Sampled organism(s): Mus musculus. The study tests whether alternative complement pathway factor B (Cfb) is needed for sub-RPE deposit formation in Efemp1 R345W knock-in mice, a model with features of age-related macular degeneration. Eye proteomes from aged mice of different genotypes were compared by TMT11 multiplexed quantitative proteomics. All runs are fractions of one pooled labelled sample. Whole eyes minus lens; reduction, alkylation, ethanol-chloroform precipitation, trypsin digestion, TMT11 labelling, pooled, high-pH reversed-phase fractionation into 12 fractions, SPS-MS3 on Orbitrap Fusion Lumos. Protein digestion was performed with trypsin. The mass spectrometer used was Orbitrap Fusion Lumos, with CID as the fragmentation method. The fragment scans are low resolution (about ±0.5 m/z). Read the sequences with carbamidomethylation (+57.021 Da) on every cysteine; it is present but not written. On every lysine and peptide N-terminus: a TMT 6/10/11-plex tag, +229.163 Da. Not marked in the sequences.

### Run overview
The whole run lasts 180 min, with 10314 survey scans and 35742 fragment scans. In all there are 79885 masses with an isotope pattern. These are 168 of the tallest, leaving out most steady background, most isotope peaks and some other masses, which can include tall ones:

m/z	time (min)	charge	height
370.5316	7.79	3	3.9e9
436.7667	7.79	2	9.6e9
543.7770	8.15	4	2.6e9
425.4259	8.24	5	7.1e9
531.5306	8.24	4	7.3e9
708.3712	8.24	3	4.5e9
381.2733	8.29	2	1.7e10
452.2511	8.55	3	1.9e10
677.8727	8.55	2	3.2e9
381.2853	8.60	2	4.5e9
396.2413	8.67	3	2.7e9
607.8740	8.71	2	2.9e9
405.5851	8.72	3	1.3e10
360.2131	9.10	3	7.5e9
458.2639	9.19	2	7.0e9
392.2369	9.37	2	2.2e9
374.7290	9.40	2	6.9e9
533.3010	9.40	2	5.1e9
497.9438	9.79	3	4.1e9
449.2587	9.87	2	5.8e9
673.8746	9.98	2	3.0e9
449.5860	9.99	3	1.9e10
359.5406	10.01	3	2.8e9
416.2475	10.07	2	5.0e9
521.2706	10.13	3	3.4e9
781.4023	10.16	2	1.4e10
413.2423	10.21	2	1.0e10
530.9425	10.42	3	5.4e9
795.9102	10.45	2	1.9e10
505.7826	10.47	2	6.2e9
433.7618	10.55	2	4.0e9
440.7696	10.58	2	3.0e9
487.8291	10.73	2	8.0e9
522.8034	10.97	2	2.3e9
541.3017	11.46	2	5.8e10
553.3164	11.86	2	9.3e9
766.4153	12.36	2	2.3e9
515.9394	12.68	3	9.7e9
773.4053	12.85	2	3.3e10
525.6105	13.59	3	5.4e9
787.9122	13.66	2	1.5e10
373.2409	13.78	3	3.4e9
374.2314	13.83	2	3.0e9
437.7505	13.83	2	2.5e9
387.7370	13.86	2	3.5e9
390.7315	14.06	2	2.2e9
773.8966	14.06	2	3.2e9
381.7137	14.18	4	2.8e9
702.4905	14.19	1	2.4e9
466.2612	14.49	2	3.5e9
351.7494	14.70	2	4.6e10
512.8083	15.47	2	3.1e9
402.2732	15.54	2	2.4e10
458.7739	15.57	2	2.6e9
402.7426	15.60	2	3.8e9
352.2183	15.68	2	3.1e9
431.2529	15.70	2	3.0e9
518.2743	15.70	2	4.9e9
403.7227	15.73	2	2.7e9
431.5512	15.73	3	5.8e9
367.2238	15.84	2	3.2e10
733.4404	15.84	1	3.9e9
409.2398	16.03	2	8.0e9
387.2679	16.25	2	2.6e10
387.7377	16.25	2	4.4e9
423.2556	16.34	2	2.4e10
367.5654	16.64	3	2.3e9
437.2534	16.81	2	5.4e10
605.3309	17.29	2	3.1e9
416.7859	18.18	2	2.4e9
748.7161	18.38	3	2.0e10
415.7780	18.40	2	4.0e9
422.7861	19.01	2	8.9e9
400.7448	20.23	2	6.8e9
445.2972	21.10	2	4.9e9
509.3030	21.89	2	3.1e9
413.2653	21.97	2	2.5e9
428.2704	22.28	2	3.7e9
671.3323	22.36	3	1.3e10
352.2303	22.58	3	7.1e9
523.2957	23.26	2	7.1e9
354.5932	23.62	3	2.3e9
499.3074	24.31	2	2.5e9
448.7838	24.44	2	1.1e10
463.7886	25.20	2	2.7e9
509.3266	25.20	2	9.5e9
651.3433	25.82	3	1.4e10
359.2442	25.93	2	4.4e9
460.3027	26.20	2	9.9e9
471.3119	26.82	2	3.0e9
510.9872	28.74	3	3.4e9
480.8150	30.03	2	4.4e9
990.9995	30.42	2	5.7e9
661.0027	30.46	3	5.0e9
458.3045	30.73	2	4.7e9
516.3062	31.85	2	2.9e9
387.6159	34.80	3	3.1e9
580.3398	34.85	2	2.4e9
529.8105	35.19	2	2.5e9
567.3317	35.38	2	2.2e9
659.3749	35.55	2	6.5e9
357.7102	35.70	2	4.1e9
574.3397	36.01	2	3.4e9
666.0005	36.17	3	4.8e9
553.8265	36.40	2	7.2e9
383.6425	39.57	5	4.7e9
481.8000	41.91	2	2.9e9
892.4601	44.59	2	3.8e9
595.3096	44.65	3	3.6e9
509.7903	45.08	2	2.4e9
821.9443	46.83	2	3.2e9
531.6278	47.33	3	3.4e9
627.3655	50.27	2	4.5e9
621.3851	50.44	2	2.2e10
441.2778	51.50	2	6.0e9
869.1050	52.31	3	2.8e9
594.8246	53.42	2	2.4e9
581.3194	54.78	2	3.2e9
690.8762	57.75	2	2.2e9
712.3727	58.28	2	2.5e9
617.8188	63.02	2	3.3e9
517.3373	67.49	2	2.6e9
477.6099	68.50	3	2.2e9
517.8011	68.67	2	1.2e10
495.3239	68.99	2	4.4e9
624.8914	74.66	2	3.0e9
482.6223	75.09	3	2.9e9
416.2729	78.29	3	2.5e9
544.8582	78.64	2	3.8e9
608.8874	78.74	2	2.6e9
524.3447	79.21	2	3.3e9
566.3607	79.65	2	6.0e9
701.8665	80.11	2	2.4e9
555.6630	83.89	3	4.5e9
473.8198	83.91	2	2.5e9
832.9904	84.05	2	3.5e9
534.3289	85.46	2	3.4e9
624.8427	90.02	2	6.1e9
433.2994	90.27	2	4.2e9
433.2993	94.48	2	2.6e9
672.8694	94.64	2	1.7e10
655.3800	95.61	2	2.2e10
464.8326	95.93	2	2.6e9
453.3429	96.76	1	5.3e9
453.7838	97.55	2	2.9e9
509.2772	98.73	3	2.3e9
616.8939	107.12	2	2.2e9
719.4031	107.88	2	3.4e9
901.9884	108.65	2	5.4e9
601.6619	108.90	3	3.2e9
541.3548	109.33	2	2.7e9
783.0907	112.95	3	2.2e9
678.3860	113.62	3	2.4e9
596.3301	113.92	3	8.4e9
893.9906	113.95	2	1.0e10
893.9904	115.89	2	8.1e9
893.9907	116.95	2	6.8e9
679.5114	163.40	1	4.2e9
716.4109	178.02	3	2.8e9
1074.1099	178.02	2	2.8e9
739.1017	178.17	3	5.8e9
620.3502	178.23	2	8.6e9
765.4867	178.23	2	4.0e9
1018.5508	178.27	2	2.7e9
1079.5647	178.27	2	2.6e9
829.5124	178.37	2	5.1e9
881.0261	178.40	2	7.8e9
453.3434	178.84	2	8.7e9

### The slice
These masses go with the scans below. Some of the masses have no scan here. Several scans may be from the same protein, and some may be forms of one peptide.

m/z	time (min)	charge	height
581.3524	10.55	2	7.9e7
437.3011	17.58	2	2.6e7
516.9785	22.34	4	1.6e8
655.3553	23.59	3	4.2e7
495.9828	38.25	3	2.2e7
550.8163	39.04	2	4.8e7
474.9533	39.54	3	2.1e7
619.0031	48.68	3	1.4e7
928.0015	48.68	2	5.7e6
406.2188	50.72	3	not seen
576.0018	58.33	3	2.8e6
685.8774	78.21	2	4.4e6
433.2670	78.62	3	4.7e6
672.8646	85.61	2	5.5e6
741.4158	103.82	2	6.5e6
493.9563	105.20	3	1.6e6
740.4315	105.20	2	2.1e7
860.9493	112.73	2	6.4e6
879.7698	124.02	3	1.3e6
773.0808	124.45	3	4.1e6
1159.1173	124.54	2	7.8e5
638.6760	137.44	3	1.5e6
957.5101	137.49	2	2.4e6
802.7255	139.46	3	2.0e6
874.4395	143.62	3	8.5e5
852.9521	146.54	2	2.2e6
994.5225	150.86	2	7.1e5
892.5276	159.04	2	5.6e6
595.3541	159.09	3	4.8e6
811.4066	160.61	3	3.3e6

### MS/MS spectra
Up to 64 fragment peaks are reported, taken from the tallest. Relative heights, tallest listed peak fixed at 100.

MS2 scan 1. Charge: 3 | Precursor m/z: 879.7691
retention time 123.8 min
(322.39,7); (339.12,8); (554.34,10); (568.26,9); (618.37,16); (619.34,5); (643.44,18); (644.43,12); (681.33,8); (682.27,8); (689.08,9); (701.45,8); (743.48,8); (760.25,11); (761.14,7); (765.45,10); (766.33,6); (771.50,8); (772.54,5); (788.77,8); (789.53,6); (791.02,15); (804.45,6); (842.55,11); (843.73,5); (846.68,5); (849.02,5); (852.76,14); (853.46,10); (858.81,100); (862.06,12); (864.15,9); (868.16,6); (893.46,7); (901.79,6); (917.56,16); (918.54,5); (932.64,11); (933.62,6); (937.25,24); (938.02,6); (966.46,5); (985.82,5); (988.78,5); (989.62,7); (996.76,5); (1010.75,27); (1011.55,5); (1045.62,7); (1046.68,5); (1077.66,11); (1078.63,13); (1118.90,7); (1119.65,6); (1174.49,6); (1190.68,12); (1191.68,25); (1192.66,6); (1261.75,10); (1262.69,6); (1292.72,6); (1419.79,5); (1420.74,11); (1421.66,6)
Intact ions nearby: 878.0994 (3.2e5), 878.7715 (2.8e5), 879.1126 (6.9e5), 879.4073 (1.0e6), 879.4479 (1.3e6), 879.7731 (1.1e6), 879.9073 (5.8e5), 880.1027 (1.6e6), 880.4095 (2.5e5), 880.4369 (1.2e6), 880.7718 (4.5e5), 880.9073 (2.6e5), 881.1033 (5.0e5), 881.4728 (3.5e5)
Top candidate: SICTLQITDTTGSHQFPAM[Oxidation]QR
Estimated confidence: highly likely, 90%
Lower-ranked matches: nothing close
Assigned peaks: 1010.75: b16 2+ | 937.25: b15 2+ | 618.37: y5 | 917.56: y16 2+ | 932.64: b6 | 765.45: y6 | 853.46: y15 2+ | 1261.75: b9 | 864.15: b14-H2O 2+ | 689.08: y12 2+ | 893.46: y7 | 1045.62: b7 | 766.33: y6 isotope | 1262.69: b9 isotope | 1174.49: y10 | 933.62: b6 isotope | 619.34: y5 isotope | 1046.68: b7 isotope

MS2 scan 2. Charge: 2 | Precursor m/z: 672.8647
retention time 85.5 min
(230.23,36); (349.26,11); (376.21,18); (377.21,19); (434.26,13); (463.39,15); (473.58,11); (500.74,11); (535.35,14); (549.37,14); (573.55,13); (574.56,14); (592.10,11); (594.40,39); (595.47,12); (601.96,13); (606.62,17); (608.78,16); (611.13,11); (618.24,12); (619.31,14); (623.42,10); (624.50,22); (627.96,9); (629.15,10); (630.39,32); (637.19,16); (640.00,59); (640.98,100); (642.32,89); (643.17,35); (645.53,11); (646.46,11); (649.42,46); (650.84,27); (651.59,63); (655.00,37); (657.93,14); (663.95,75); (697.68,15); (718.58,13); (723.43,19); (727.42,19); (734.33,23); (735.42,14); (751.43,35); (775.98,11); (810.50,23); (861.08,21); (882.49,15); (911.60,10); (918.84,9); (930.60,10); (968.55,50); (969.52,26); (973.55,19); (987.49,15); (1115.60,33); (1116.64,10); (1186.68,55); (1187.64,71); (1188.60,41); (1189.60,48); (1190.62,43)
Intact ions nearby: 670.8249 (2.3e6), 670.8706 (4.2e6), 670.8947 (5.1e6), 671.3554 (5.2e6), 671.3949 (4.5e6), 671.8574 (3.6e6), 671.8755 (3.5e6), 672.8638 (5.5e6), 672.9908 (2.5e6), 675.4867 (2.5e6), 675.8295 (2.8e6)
Top candidate: FGTSEMSK
Estimated confidence: almost certain, 99%
Lower-ranked matches: nothing close
Assigned peaks: 663.95: p-H2O 2+ | 968.55: y7 | 594.40: y3 | 751.43: b5 | 810.50: y5 | 723.43: y4 | 377.21: b1 | 376.21: y1 | 463.39: y2 | 882.49: b6 | 535.35: b3 | 434.26: b2 | 595.47: y3 isotope | 349.26: a1 | 911.60: y6

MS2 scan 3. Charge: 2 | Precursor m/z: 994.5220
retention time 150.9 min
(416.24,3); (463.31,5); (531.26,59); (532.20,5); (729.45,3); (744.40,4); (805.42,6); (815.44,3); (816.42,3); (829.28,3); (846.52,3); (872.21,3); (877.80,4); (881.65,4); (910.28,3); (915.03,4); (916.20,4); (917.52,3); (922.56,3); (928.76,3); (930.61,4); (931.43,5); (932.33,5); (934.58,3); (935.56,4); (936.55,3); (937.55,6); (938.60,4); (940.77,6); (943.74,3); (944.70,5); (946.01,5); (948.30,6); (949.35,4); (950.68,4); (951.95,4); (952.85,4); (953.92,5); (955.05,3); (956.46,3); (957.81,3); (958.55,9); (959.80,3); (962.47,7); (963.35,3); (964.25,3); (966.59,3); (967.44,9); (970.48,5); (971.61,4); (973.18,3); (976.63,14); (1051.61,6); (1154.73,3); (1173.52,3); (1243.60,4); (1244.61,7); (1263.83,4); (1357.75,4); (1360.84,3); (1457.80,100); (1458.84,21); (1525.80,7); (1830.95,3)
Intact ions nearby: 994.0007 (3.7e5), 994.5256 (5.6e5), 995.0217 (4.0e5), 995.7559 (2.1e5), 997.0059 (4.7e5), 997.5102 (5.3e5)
Top candidate: GEDPPPDIFAAADSK
Estimated confidence: almost certain, 98%
Lower-ranked matches: nothing close
Assigned peaks: 1457.80: y12 | 531.26: b3 | 1458.84: y12 isotope | 1525.80: b13 | 1051.61: y8 | 937.55: b7 | 805.42: b6-NH3 | 463.31: y2 | 532.20: b3 isotope | 1263.83: y10 | 729.45: y12 2+ | 416.24: b2 | 1360.84: y11

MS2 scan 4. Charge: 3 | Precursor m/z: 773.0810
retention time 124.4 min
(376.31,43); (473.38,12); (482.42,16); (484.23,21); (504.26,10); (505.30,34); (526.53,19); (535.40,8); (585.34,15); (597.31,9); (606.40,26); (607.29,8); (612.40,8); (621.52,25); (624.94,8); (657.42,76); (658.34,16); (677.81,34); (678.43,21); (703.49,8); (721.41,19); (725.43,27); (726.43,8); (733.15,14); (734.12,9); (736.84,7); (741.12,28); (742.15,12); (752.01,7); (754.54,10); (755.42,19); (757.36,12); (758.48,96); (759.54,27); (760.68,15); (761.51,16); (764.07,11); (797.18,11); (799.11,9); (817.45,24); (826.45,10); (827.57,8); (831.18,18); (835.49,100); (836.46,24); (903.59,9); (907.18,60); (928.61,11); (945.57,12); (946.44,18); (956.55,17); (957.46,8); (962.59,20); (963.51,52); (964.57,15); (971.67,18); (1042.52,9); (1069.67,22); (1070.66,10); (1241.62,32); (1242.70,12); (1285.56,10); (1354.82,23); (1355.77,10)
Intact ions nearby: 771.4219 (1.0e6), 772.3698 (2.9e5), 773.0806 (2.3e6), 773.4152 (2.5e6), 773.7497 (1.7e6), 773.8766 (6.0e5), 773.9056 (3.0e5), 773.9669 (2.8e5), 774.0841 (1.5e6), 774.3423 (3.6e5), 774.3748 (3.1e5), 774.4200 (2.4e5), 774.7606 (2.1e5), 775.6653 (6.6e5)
Top candidate: QEAVTPTLGDIQGGDTEK
Estimated confidence: almost certain, 99%
Lower-ranked matches: nothing close
Assigned peaks: 835.49: y6 | 758.48: b5 | 657.42: b4 | 907.18: b16 2+ | 963.51: y7 | 376.31: y1 | 677.81: b11 2+ | 505.30: y2 | 1241.62: b10 | 759.54: b5 isotope | 606.40: y3 | 621.52: b10 2+ | 817.45: y6-H2O | 836.46: y6 isotope | 1354.82: b11 | 1069.67: b8 | 962.59: b17-H2O 2+ | 721.41: y4 | 831.18: y14 2+ | 971.67: b17 2+ or y17-H2O 2+ | 956.55: b7 | 658.34: b4 isotope | 482.42: y7 2+ | 761.51: b13-H2O 2+ or y5-NH3 | 964.57: y7 isotope | 733.15: b12-H2O 2+ | 1242.70: b10 isotope | 928.61: a7 | 1355.77: b11 isotope | 1070.66: b8 isotope | 799.11: b14 2+ | 612.40: b10-H2O 2+ | 607.29: y3 isotope | 957.46: b7 isotope | 703.49: y4-H2O | 624.94: y10 2+

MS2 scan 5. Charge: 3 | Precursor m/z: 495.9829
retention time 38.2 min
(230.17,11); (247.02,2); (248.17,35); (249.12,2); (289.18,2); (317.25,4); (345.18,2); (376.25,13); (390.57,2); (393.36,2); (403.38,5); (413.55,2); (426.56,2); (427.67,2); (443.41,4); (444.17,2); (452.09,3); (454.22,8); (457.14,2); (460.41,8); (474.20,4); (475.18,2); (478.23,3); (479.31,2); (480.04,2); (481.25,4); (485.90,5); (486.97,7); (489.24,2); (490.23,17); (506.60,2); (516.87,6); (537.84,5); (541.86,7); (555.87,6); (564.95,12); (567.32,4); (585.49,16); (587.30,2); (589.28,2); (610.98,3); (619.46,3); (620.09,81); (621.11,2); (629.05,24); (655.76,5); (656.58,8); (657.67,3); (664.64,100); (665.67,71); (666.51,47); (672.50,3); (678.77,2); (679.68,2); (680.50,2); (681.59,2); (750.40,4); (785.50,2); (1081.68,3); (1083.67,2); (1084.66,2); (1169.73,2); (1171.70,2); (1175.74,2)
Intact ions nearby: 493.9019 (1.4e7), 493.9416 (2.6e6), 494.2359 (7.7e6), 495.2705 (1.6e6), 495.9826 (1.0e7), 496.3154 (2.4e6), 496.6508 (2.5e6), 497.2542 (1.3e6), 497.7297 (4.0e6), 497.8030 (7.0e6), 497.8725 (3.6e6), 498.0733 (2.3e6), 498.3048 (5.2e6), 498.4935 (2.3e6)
Top candidate: none found

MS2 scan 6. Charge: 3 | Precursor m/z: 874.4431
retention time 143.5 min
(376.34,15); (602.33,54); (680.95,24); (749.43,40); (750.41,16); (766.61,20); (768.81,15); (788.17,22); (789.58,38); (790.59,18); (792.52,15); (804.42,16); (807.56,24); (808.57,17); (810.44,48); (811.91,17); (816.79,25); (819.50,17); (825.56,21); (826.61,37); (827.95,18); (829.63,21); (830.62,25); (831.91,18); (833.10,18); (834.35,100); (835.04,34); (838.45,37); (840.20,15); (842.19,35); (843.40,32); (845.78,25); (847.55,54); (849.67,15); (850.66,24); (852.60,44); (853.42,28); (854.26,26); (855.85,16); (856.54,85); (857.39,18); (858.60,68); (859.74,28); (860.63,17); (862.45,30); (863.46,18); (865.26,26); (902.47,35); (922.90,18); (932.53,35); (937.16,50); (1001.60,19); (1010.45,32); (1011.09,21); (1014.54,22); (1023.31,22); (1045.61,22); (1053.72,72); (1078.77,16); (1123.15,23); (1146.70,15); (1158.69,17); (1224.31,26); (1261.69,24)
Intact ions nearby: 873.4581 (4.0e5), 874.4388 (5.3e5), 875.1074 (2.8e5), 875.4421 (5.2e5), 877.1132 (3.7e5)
Relative to scan 1, the neutral mass is about 15.98 Da lighter. Recurring here: that scan's b6, b7, b9, b15 2+ and b16 2+. Moved by the same mass, divided by the ion's charge: that scan's y5 to 602.33, y6 to 749.43, y10 to 1158.69, y12 2+ to 680.95, y15 2+ to 845.78.
Top candidate: SICTLQITDTTGSHQFPAMQR
Estimated confidence: highly likely, 90%
Lower-ranked matches: nothing close
Assigned peaks: 602.33: y5 | 937.16: b15 2+ | 749.43: y6 | 932.53: b6 | 1010.45: b16 2+ | 1224.31: b20 2+ | 845.78: y15 2+ | 1261.69: b9 | 680.95: y12 2+ | 1014.54: y8 | 1045.61: b7 | 1001.60: b16-H2O 2+ | 1158.69: y10 | 804.42: b5 or b13 2+ | 750.41: y6 isotope | 1146.70: b8

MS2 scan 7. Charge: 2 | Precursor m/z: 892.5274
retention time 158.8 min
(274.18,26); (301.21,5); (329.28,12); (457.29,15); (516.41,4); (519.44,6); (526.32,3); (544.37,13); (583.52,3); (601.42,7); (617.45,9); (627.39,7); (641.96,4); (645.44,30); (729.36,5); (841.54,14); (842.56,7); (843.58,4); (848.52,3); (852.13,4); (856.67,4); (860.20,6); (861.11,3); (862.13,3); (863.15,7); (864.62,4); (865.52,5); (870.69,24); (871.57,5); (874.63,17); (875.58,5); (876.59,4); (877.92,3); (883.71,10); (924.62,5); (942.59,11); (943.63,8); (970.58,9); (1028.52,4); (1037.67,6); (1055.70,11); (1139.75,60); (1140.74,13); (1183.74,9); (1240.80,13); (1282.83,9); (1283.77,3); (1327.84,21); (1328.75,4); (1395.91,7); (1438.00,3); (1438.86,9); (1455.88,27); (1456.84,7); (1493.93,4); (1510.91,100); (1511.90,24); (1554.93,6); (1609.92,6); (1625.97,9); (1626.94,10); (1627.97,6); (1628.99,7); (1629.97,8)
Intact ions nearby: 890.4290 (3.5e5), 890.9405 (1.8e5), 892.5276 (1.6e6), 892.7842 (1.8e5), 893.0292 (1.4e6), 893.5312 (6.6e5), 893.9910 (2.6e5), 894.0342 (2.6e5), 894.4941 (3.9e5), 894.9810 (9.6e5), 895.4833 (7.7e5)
Top candidate: VQSTPVTIQVIDVR
Estimated confidence: almost certain, 99%
Lower-ranked matches: nothing close
Assigned peaks: 1510.91: b12 | 1139.75: y10 | 645.44: b4 | 1455.88: y13 | 274.18: y2 | 1511.90: b12 isotope | 1327.84: y12 | 457.29: b2 | 841.54: b6 | 544.37: b3 | 1140.74: y10 isotope | 1240.80: y11 | 329.28: b1 | 942.59: b7 | 1055.70: b8 | 883.71: p-H2O 2+ | 617.45: a4 | 1282.83: b10 | 1438.86: y13-NH3 | 1183.74: b9 | 943.63: y8 | 1395.91: b11 | 627.39: b4-H2O | 1456.84: y13 isotope | 601.42: y5 | 1037.67: b8-H2O | 1609.92: b13 | 301.21: a1 | 924.62: b7-H2O | 729.36: y6 | 1328.75: y12 isotope | 1493.93: b12-NH3 | 516.41: a3 | 1438.00: y13-H2O | 526.32: b3-H2O | 1283.77: b10 isotope

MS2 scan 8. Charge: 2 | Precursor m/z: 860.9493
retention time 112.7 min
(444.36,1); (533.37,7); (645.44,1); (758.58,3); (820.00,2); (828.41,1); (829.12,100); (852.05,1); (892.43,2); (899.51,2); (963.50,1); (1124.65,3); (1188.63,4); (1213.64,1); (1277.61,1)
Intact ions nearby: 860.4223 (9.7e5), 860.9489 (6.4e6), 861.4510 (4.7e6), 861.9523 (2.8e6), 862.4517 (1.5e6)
Top candidate: TLGGSIAPM[Oxidation]DVCVR
Estimated confidence: highly likely, 90%
Lower-ranked matches: nothing close
Assigned peaks: 533.37: y4 | 1188.63: b10 | 758.58: b6 | 963.50: y8 | 645.44: b5 | 444.36: b2

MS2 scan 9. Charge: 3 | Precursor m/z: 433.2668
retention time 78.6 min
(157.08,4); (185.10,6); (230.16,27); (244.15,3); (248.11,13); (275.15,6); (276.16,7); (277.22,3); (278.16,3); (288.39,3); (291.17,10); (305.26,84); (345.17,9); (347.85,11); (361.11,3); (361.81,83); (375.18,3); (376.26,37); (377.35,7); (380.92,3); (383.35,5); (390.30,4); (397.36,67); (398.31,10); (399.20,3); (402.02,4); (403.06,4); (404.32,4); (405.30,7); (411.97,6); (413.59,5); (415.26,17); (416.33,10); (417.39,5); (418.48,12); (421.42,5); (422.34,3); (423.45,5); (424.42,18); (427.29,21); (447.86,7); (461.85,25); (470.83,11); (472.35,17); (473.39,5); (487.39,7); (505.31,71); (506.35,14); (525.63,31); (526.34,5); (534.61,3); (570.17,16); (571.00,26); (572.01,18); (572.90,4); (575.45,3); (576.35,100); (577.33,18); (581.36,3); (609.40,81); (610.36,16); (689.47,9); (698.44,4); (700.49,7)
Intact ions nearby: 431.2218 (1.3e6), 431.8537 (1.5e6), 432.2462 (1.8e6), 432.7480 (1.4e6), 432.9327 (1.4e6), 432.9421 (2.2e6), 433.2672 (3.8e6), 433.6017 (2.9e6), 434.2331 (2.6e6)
Top candidate: LEHLAEK
Estimated confidence: more likely than not, 80%
Lower-ranked matches: other (less likely, 20%)
Assigned peaks: 576.35: y3 | 305.26: b3 2+ | 361.81: b4 2+ | 609.40: b3 | 505.31: y2 | 397.36: b5 2+ | 376.26: y1 | 461.85: b6 2+ | 427.29: p-H2O 3+ | 577.33: y3 isotope | 472.35: b2 | 610.36: b3 isotope | 506.35: y2 isotope | 345.17: y4 2+ | 689.47: y4 | 377.35: y1 isotope | 473.39: b2 isotope | 581.36: a3

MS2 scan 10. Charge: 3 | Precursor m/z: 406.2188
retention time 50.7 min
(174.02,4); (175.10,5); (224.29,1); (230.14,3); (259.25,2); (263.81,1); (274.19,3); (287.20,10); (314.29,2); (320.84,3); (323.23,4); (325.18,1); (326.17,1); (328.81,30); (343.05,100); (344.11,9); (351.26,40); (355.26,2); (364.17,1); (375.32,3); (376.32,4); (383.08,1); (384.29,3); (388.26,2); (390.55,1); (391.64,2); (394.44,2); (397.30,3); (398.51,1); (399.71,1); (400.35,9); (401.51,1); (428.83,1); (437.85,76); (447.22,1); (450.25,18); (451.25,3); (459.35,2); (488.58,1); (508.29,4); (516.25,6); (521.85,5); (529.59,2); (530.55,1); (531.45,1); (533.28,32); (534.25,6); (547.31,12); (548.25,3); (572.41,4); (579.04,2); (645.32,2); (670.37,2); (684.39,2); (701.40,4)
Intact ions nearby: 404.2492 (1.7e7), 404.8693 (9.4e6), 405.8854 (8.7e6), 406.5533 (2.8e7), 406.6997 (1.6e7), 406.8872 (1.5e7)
Top candidate: GYPHW[Trp->Kynurenin]PAR
Estimated confidence: highly likely, 90%
Lower-ranked matches: nothing close
Assigned peaks: 343.05: b4 2+ or y3 | 437.85: b5 2+ | 533.28: y4 | 450.25: b2 | 547.31: b3 | 287.20: b1 | 400.35: p-H2O 3+ | 534.25: y4 isotope | 516.25: y4-NH3 | 175.10: y1 | 521.85: b7 2+ | 451.25: b2 isotope | 384.29: y6 2+ | 548.25: b3 isotope | 684.39: b4

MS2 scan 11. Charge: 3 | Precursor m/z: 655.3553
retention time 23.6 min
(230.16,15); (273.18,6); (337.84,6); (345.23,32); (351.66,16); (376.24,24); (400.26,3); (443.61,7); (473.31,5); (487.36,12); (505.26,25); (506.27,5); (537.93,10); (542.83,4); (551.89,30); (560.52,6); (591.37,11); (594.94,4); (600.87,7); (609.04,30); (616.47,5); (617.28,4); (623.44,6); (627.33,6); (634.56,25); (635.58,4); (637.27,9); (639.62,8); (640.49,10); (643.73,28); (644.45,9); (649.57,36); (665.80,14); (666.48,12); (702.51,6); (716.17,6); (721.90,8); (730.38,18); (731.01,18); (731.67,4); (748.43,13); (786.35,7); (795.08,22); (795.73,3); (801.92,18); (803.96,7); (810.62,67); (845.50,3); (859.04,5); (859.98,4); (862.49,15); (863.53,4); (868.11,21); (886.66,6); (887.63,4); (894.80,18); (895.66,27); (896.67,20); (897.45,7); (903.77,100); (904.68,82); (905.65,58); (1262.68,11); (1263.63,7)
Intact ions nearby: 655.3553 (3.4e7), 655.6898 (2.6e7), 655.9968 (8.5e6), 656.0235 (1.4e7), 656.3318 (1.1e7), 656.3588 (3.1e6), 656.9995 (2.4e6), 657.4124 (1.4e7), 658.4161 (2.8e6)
Top candidate: DKPSSENNEEK
Estimated confidence: almost certain, 99%
Lower-ranked matches: nothing close
Assigned peaks: 810.62: y10 2+ | 649.57: p-H2O 3+ | 345.23: b1 | 609.04: b7 2+ | 551.89: b6 2+ | 505.26: y2 | 634.56: y3 | 376.24: y1 | 795.08: b10 2+ | 801.92: y10-NH3 2+ or y10-H2O 2+ | 730.38: b9 2+ or y4-H2O | 351.66: b2 2+ | 862.49: y5 | 665.80: b8 2+ | 748.43: y4 | 487.36: b5 2+ or y2-H2O | 1262.68: y9 | 1263.63: y9 isotope | 702.51: b2 | 886.66: b4 | 616.47: y3-H2O | 506.27: y2 isotope | 887.63: b4 isotope | 863.53: y5 isotope | 635.58: y3 isotope | 542.83: b6-H2O 2+ | 400.26: b3 2+ | 845.50: y5-NH3

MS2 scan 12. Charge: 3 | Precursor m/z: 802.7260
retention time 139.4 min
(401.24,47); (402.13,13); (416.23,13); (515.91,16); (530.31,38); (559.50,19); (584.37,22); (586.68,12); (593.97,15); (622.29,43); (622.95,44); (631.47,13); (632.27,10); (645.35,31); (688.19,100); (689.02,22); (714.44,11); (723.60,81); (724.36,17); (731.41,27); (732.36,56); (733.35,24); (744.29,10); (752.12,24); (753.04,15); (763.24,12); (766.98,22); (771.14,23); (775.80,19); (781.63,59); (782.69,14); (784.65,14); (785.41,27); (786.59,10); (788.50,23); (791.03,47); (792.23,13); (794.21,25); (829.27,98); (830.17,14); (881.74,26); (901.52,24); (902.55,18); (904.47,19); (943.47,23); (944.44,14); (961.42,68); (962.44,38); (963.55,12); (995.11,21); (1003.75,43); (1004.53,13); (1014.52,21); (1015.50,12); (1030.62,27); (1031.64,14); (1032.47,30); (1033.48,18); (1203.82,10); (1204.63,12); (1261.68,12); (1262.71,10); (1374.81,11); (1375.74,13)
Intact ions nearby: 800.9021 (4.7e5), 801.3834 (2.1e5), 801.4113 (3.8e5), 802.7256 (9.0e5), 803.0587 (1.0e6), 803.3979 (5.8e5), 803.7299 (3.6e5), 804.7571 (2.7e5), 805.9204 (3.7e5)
Top candidate: ADPAFGLESSGIAGTASDEPER
Estimated confidence: almost certain, 99%
Lower-ranked matches: nothing close
Assigned peaks: 688.19: b12 2+ | 723.60: b13 2+ | 961.42: y9 | 732.36: y6 | 401.24: y3 | 622.29: b11-H2O 2+ | 1003.75: b19 2+ | 962.44: y9 isotope | 530.31: y4 | 645.35: y5 | 1032.47: y10 | 785.41: y7-H2O | 731.41: b5 | 1030.62: b8 | 881.74: b17 2+ | 901.52: b7 | 752.12: b14 2+ | 733.35: y6 isotope | 943.47: y9-H2O | 788.50: b6 | 584.37: b4 | 1014.52: y10-H2O | 904.47: y8 | 902.55: b7 isotope | 1033.48: y10 isotope | 1031.64: b8 isotope | 631.47: b11 2+ | 416.23: b2 | 402.13: y3 isotope | 1261.68: b11 | 1204.63: b10 | 1374.81: b12 | 1262.71: b11 isotope | 786.59: y7-H2O isotope

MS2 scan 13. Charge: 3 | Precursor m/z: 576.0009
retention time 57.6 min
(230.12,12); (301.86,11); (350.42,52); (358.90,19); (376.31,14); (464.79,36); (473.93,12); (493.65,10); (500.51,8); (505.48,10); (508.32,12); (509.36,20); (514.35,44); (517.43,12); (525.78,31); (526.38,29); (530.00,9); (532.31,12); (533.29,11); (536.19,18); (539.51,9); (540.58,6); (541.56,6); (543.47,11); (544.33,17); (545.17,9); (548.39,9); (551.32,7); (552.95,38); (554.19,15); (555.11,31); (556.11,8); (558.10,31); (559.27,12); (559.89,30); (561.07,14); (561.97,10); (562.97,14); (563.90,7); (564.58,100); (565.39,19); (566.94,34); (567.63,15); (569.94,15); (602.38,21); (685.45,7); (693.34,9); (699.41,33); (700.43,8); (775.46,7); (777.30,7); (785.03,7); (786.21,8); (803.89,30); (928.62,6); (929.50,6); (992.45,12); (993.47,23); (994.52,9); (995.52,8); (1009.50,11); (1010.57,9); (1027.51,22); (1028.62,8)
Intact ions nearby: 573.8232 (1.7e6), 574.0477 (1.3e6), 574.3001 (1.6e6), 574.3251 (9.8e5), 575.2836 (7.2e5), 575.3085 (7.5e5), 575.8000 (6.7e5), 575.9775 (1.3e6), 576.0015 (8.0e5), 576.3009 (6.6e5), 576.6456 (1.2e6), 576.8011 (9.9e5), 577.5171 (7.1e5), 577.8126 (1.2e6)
Top candidate: QRADVEVPPEK
Estimated confidence: almost certain, 99%
Lower-ranked matches: nothing close
Assigned peaks: 514.35: b2 or b7 2+ | 699.41: y4 | 1027.51: b7 | 602.38: y3 | 562.97: b8 2+ | 376.31: y1 | 301.86: y3 2+ | 1028.62: b7 isotope | 928.62: b6

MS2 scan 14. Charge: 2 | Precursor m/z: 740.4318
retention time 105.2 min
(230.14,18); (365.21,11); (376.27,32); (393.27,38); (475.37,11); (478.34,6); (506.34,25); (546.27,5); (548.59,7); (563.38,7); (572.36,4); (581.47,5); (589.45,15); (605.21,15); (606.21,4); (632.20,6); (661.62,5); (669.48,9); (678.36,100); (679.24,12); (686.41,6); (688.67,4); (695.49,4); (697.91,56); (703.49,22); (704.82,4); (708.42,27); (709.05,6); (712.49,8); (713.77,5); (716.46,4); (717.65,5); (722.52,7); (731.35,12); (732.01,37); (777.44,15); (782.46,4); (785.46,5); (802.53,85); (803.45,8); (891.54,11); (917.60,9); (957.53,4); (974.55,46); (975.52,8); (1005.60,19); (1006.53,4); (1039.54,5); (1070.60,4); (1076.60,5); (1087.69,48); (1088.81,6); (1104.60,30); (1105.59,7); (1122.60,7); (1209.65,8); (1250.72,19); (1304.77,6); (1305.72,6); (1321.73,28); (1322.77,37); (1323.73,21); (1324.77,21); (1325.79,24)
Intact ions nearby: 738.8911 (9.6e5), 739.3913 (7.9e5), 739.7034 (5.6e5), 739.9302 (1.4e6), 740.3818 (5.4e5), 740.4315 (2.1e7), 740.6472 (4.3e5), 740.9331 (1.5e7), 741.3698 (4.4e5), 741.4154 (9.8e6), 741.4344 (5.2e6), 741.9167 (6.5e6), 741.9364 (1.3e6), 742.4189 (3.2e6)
Top candidate: YLGDVNNVK
Estimated confidence: almost certain, 99%
Lower-ranked matches: nothing close
Assigned peaks: 678.36: b4 | 802.53: y5 | 1087.69: y8 | 974.55: y7 | 393.27: b1 | 376.27: y1 | 1104.60: b8 | 506.34: b2 | 703.49: y4 | 1005.60: b7 | 777.44: b5 | 589.45: y3 | 731.35: p-H2O 2+ | 679.24: b4 isotope | 365.21: a1 | 891.54: b6 | 475.37: y2 | 917.60: y6 | 975.52: y7 isotope | 803.45: y5 isotope | 563.38: b3 | 1105.59: b8 isotope | 478.34: a2 | 1088.81: y8 isotope | 686.41: y4-NH3 | 1076.60: a8 | 785.46: y5-NH3 | 1006.53: b7 isotope | 957.53: y7-NH3 | 572.36: y3-NH3 | 1070.60: y8-NH3

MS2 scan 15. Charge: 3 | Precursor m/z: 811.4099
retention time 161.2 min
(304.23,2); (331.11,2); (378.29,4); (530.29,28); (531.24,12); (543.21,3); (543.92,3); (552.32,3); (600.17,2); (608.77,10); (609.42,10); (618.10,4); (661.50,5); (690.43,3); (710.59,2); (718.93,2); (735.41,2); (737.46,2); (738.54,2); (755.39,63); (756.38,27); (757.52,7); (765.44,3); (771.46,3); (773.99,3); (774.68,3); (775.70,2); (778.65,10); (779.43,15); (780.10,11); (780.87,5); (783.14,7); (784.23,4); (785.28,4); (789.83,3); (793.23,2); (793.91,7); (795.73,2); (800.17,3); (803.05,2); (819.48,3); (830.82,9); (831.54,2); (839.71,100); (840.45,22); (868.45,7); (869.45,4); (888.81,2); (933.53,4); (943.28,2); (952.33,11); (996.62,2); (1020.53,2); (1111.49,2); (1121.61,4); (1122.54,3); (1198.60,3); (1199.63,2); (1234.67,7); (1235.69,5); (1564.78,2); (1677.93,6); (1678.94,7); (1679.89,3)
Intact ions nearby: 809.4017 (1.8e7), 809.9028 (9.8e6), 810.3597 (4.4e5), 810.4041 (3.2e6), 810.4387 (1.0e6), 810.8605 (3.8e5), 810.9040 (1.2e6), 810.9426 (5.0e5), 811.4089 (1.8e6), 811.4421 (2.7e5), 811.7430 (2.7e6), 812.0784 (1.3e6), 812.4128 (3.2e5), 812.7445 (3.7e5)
Top candidate: EAFLENSTLSDQLPQPEER
Estimated confidence: almost certain, 99%
Lower-ranked matches: nothing close
Assigned peaks: 839.71: b13 2+ | 755.39: y6 | 530.29: y4 | 756.38: y6 isotope | 531.24: y4 isotope | 952.33: b15 2+ | 608.77: b9-H2O 2+ | 830.82: b13-H2O 2+ or b13-NH3 2+ | 1678.94: b13 isotope | 868.45: y7 | 783.14: b12 2+ | 1234.67: b9 | 1677.93: b13 | 661.50: b10 2+ | 1235.69: b9 isotope | 869.45: y7 isotope | 378.29: y6 2+ | 1121.61: b8 | 933.53: b6 | 1122.54: b8 isotope | 819.48: b5 | 773.99: b12-H2O 2+ | 1198.60: y10 | 690.43: b4 | 304.23: y2 | 1199.63: y10 isotope | 737.46: y6-H2O | 1564.78: b12 | 1111.49: y9 | 1020.53: b7 | 996.62: y8

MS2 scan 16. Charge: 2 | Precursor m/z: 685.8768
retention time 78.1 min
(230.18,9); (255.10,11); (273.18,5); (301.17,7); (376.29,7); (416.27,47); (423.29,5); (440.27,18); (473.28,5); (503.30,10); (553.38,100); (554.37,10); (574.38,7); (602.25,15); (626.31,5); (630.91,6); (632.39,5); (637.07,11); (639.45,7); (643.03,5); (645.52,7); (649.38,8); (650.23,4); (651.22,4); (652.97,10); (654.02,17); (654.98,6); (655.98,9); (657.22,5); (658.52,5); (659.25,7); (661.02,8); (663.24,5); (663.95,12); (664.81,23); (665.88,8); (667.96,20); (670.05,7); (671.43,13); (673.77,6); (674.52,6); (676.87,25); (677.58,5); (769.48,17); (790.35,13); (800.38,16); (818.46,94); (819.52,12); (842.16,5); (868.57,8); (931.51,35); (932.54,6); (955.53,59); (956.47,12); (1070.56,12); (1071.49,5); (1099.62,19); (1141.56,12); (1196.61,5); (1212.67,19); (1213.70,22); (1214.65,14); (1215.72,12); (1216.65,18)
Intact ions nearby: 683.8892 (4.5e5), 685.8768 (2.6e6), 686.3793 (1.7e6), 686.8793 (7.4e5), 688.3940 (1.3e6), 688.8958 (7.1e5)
Top candidate: ADSVSELPAPR
Estimated confidence: almost certain, 99%
Lower-ranked matches: nothing close
Assigned peaks: 553.38: y5 | 818.46: b6 | 955.53: y9 | 416.27: b2 | 931.51: b7 | 676.87: p-H2O 2+ | 1099.62: b9 | 440.27: y4 | 769.48: y7 | 800.38: b6-H2O | 602.25: b4 | 671.43: b5-H2O | 1070.56: y10 | 819.52: b6 isotope | 956.47: y9 isotope | 255.10: y2-NH3 | 503.30: b3 | 554.37: y5 isotope | 868.57: y8 | 574.38: a4 | 301.17: b1 | 932.54: b7 isotope | 423.29: y4-NH3 | 273.18: a1 | 1071.49: y10 isotope | 1196.61: b10

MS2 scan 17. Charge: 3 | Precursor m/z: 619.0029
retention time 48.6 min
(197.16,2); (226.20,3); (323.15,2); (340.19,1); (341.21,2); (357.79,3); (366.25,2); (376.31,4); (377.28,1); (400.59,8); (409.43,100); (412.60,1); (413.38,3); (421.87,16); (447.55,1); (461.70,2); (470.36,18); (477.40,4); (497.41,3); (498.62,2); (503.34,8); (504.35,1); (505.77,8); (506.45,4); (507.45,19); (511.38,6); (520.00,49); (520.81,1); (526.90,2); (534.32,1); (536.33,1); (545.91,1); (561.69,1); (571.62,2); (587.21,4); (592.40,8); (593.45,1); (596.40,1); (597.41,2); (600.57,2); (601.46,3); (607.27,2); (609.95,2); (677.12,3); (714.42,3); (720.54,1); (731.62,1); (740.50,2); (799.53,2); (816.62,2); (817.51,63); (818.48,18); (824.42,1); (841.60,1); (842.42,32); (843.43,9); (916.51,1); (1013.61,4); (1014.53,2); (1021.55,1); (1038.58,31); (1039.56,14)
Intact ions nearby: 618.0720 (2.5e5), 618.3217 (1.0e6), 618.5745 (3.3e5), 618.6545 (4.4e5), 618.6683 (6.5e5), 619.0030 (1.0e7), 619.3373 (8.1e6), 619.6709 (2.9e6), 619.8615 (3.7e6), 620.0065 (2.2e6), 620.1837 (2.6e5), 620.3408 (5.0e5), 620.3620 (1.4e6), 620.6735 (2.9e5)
Top candidate: TGDPNQPVPQDTK
Estimated confidence: almost certain, 99%
Lower-ranked matches: nothing close
Assigned peaks: 409.43: y5 2+ | 817.51: y5 | 520.00: b8 2+ | 842.42: b6 | 1038.58: b8 | 507.45: y7 2+ | 818.48: y5 isotope | 470.36: b7 2+ | 421.87: b6 2+ | 1039.56: b8 isotope | 843.43: b6 isotope | 592.40: y3 | 503.34: b3 | 477.40: y2 | 1013.61: y7 | 376.31: y1 | 714.42: b5 | 677.12: y10 2+ | 799.53: y5-H2O | 740.50: b12 2+ | 1014.53: y7 isotope | 593.45: y3 isotope | 504.35: b3 isotope | 377.28: y1 isotope

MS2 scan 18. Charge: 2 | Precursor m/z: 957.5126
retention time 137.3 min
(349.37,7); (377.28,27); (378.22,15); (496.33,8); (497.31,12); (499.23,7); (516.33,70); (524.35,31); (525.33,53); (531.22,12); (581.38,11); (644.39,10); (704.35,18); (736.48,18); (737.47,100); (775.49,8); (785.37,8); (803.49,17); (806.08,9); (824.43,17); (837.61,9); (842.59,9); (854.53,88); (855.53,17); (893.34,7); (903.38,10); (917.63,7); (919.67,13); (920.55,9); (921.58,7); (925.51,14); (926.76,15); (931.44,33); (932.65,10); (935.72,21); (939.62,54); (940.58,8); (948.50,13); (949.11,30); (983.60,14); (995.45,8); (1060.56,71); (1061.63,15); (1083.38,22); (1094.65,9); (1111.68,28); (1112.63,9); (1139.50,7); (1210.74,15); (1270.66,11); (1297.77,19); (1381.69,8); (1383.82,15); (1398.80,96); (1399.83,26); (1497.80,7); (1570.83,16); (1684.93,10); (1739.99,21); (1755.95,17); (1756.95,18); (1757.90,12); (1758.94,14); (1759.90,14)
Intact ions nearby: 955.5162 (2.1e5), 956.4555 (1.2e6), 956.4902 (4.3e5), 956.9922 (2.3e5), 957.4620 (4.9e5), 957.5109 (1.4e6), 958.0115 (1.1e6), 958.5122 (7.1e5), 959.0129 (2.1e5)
Top candidate: NGDTSVQEPLLNLER
Estimated confidence: almost certain, 99%
Lower-ranked matches: nothing close
Assigned peaks: 1398.80: y12 | 854.53: y7 | 1060.56: b8 | 516.33: b3 | 931.44: b7 | 1111.68: y9 | 1399.83: y12 isotope | 1739.99: b14 | 1297.77: y11 | 704.35: b5 | 803.49: b6 | 855.53: y7 isotope | 1570.83: y14 | 1210.74: y10 | 1061.63: b8 isotope | 1383.82: b11 | 983.60: y8 | 948.50: p-H2O 2+ | 531.22: y4 | 1270.66: b10 | 644.39: y5 | 837.61: y7-NH3 | 1094.65: y9-NH3 | 1112.63: y9 isotope | 775.49: a6 | 785.37: b6-H2O | 1381.69: y12-NH3 | 1497.80: b12 | 499.23: b3-NH3 | 1139.50: b9-H2O

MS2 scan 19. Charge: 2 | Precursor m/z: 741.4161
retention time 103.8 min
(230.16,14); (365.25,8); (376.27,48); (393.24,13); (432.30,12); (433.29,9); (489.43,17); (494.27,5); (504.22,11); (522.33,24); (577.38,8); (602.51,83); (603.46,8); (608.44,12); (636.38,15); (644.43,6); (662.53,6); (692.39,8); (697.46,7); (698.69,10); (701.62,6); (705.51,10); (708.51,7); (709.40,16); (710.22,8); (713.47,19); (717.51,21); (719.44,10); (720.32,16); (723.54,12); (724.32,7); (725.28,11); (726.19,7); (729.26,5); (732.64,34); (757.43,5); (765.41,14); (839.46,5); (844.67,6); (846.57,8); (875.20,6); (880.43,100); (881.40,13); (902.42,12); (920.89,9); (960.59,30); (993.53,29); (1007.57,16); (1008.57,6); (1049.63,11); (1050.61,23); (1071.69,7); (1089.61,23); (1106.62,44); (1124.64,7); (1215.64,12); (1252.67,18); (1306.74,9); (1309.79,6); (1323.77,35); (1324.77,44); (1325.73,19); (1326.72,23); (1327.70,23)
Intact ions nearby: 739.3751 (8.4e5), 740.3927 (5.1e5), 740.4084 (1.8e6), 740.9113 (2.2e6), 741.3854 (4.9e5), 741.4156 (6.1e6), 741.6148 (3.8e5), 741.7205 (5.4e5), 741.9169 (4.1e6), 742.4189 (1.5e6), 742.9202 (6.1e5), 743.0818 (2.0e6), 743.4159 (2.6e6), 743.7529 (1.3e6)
Top candidate: YENEDLIK
Estimated confidence: almost certain, 99%
Lower-ranked matches: nothing close
Assigned peaks: 880.43: b5 | 602.51: y3 | 376.27: y1 | 1106.62: b7 | 732.64: p-H2O 2+ | 960.59: y6 | 993.53: b6 | 522.33: b2 | 1089.61: y7 | 717.51: y4 | 489.43: y2 | 636.38: b3 | 765.41: b4 | 881.40: b5 isotope | 393.24: b1 | 608.44: a3 | 504.22: b2-H2O | 603.46: y3 isotope | 846.57: y5 | 365.25: a1 | 1071.69: y7-H2O | 494.27: a2

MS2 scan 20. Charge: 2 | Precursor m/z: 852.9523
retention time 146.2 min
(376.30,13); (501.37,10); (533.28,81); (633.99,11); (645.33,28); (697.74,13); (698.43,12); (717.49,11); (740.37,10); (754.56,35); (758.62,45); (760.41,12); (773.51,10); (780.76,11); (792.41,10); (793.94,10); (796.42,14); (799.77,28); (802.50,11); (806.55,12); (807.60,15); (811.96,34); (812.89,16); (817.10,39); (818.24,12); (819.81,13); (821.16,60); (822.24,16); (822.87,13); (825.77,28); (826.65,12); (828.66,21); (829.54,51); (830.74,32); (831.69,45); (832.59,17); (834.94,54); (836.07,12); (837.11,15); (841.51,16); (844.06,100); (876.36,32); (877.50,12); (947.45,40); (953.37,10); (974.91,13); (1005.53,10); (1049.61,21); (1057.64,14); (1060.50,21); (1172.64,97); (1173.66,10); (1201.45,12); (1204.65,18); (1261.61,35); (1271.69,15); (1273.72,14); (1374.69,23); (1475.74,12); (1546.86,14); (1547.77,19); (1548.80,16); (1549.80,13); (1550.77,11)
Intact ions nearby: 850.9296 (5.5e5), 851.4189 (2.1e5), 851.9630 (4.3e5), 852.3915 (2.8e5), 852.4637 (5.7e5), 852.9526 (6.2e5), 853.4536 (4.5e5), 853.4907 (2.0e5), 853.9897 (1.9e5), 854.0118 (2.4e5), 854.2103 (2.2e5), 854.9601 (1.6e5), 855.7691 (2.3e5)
Compared with scan 8, this peptide measures about 15.99 Da lighter. Shared peaks include that scan's b5, b6 and y4. Moved by the same mass: scan 8's b10 to 1172.64, y8 to 947.45.
Top candidate: TLGGSIAPMDVCVR
Estimated confidence: almost certain, 99%
Lower-ranked matches: nothing close
Assigned peaks: 844.06: p-H2O 2+ | 1172.64: b10 | 533.28: y4 | 829.54: b7 | 758.62: b6 | 947.45: y8 | 1261.61: y12 | 830.74: b7 isotope | 876.36: y7 | 645.33: b5 | 1374.69: y13 | 1060.50: y9 | 1204.65: y11 | 1271.69: b11 | 1057.64: b9 | 877.50: y7 isotope | 740.37: b6-H2O | 1173.66: b10 isotope | 501.37: b3

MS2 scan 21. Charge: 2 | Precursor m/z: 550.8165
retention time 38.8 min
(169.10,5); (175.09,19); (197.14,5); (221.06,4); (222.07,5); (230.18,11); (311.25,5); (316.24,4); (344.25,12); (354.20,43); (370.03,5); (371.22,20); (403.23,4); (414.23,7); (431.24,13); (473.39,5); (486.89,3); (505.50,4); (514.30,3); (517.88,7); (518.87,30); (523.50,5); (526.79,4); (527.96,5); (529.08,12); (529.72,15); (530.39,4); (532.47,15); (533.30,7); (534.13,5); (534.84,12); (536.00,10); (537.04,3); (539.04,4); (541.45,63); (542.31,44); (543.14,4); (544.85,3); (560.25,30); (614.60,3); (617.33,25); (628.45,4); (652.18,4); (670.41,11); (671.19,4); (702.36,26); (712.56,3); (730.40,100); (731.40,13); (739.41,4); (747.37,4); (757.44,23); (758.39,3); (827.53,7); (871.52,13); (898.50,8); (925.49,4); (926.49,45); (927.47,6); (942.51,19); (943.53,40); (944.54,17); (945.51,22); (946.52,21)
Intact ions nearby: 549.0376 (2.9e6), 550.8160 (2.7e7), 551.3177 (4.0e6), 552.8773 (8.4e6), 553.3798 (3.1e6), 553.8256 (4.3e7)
Top candidate: NSEGIPVR
Estimated confidence: almost certain, 99%
Lower-ranked matches: nothing close
Assigned peaks: 730.40: b5 | 541.45: y5 | 926.49: b7 | 354.20: y3-NH3 | 560.25: b3 | 702.36: a5 | 617.33: b4 | 757.44: y7 | 371.22: y3 | 175.09: y1 | 731.40: b5 isotope | 431.24: b2 | 344.25: b1 | 670.41: y6 | 898.50: a7 | 827.53: b6 | 414.23: b2-NH3 | 927.47: b7 isotope | 403.23: a2 | 739.41: y7-H2O | 316.24: a1 | 758.39: y7 isotope

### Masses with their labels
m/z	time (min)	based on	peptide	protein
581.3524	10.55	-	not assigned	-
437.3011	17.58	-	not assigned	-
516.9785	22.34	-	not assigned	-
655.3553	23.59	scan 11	DKPSSENNEEK	Arid1a
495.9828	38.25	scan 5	not assigned	-
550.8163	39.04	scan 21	NSEGIPVR	Elp1
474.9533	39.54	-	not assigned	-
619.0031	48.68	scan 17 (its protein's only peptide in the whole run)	TGDPNQPVPQDTK	Nlgn1 (or a close relative) (rests on one peptide)
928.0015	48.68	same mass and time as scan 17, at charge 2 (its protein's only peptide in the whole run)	TGDPNQPVPQDTK	Nlgn1 (or a close relative) (rests on one peptide)
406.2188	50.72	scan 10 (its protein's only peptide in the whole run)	GYPHW[Trp->Kynurenin]PAR	Psip1 (or a close relative) (rests on one peptide)
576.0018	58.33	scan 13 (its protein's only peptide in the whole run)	QRADVEVPPEK	Aebp1 (rests on one peptide)
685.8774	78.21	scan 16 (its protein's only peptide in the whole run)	ADSVSELPAPR	Chat (rests on one peptide)
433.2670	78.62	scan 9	LEHLAEK (uncertain)	-
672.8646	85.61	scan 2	FGTSEMSK	Ranbp2
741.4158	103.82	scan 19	YENEDLIK	Ccdc25
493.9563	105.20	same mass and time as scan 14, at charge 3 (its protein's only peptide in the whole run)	YLGDVNNVK	Enpp1 (rests on one peptide)
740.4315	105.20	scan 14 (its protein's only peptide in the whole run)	YLGDVNNVK	Enpp1 (rests on one peptide)
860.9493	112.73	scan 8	TLGGSIAPM[Oxidation]DVCVR	Amdhd2
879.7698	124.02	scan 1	SICTLQITDTTGSHQFPAM[Oxidation]QR	Diras2
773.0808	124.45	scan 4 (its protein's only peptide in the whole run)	QEAVTPTLGDIQGGDTEK	Slc17a7 (rests on one peptide)
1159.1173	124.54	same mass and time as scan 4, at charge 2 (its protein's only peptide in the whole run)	QEAVTPTLGDIQGGDTEK	Slc17a7 (rests on one peptide)
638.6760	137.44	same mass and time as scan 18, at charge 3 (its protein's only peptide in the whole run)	NGDTSVQEPLLNLER	Mrps34 (rests on one peptide)
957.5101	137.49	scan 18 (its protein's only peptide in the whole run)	NGDTSVQEPLLNLER	Mrps34 (rests on one peptide)
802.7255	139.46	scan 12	ADPAFGLESSGIAGTASDEPER	Smarcc2
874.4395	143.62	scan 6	SICTLQITDTTGSHQFPAMQR	Diras2
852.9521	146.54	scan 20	TLGGSIAPMDVCVR	Amdhd2
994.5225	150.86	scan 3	GEDPPPDIFAAADSK	Arid1a
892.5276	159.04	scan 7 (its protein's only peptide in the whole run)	VQSTPVTIQVIDVR	Dsg3 (rests on one peptide)
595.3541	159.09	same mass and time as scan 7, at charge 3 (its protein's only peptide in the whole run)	VQSTPVTIQVIDVR	Dsg3 (rests on one peptide)
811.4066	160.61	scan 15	EAFLENSTLSDQLPQPEER	Syne2

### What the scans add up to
- Scans 3 and 11: 2 peptides of AT-rich interactive domain-containing protein 1A (Arid1a, A2BH40). These scans cover residues 1111-1125 and 1792-1802 of its 2283 residues.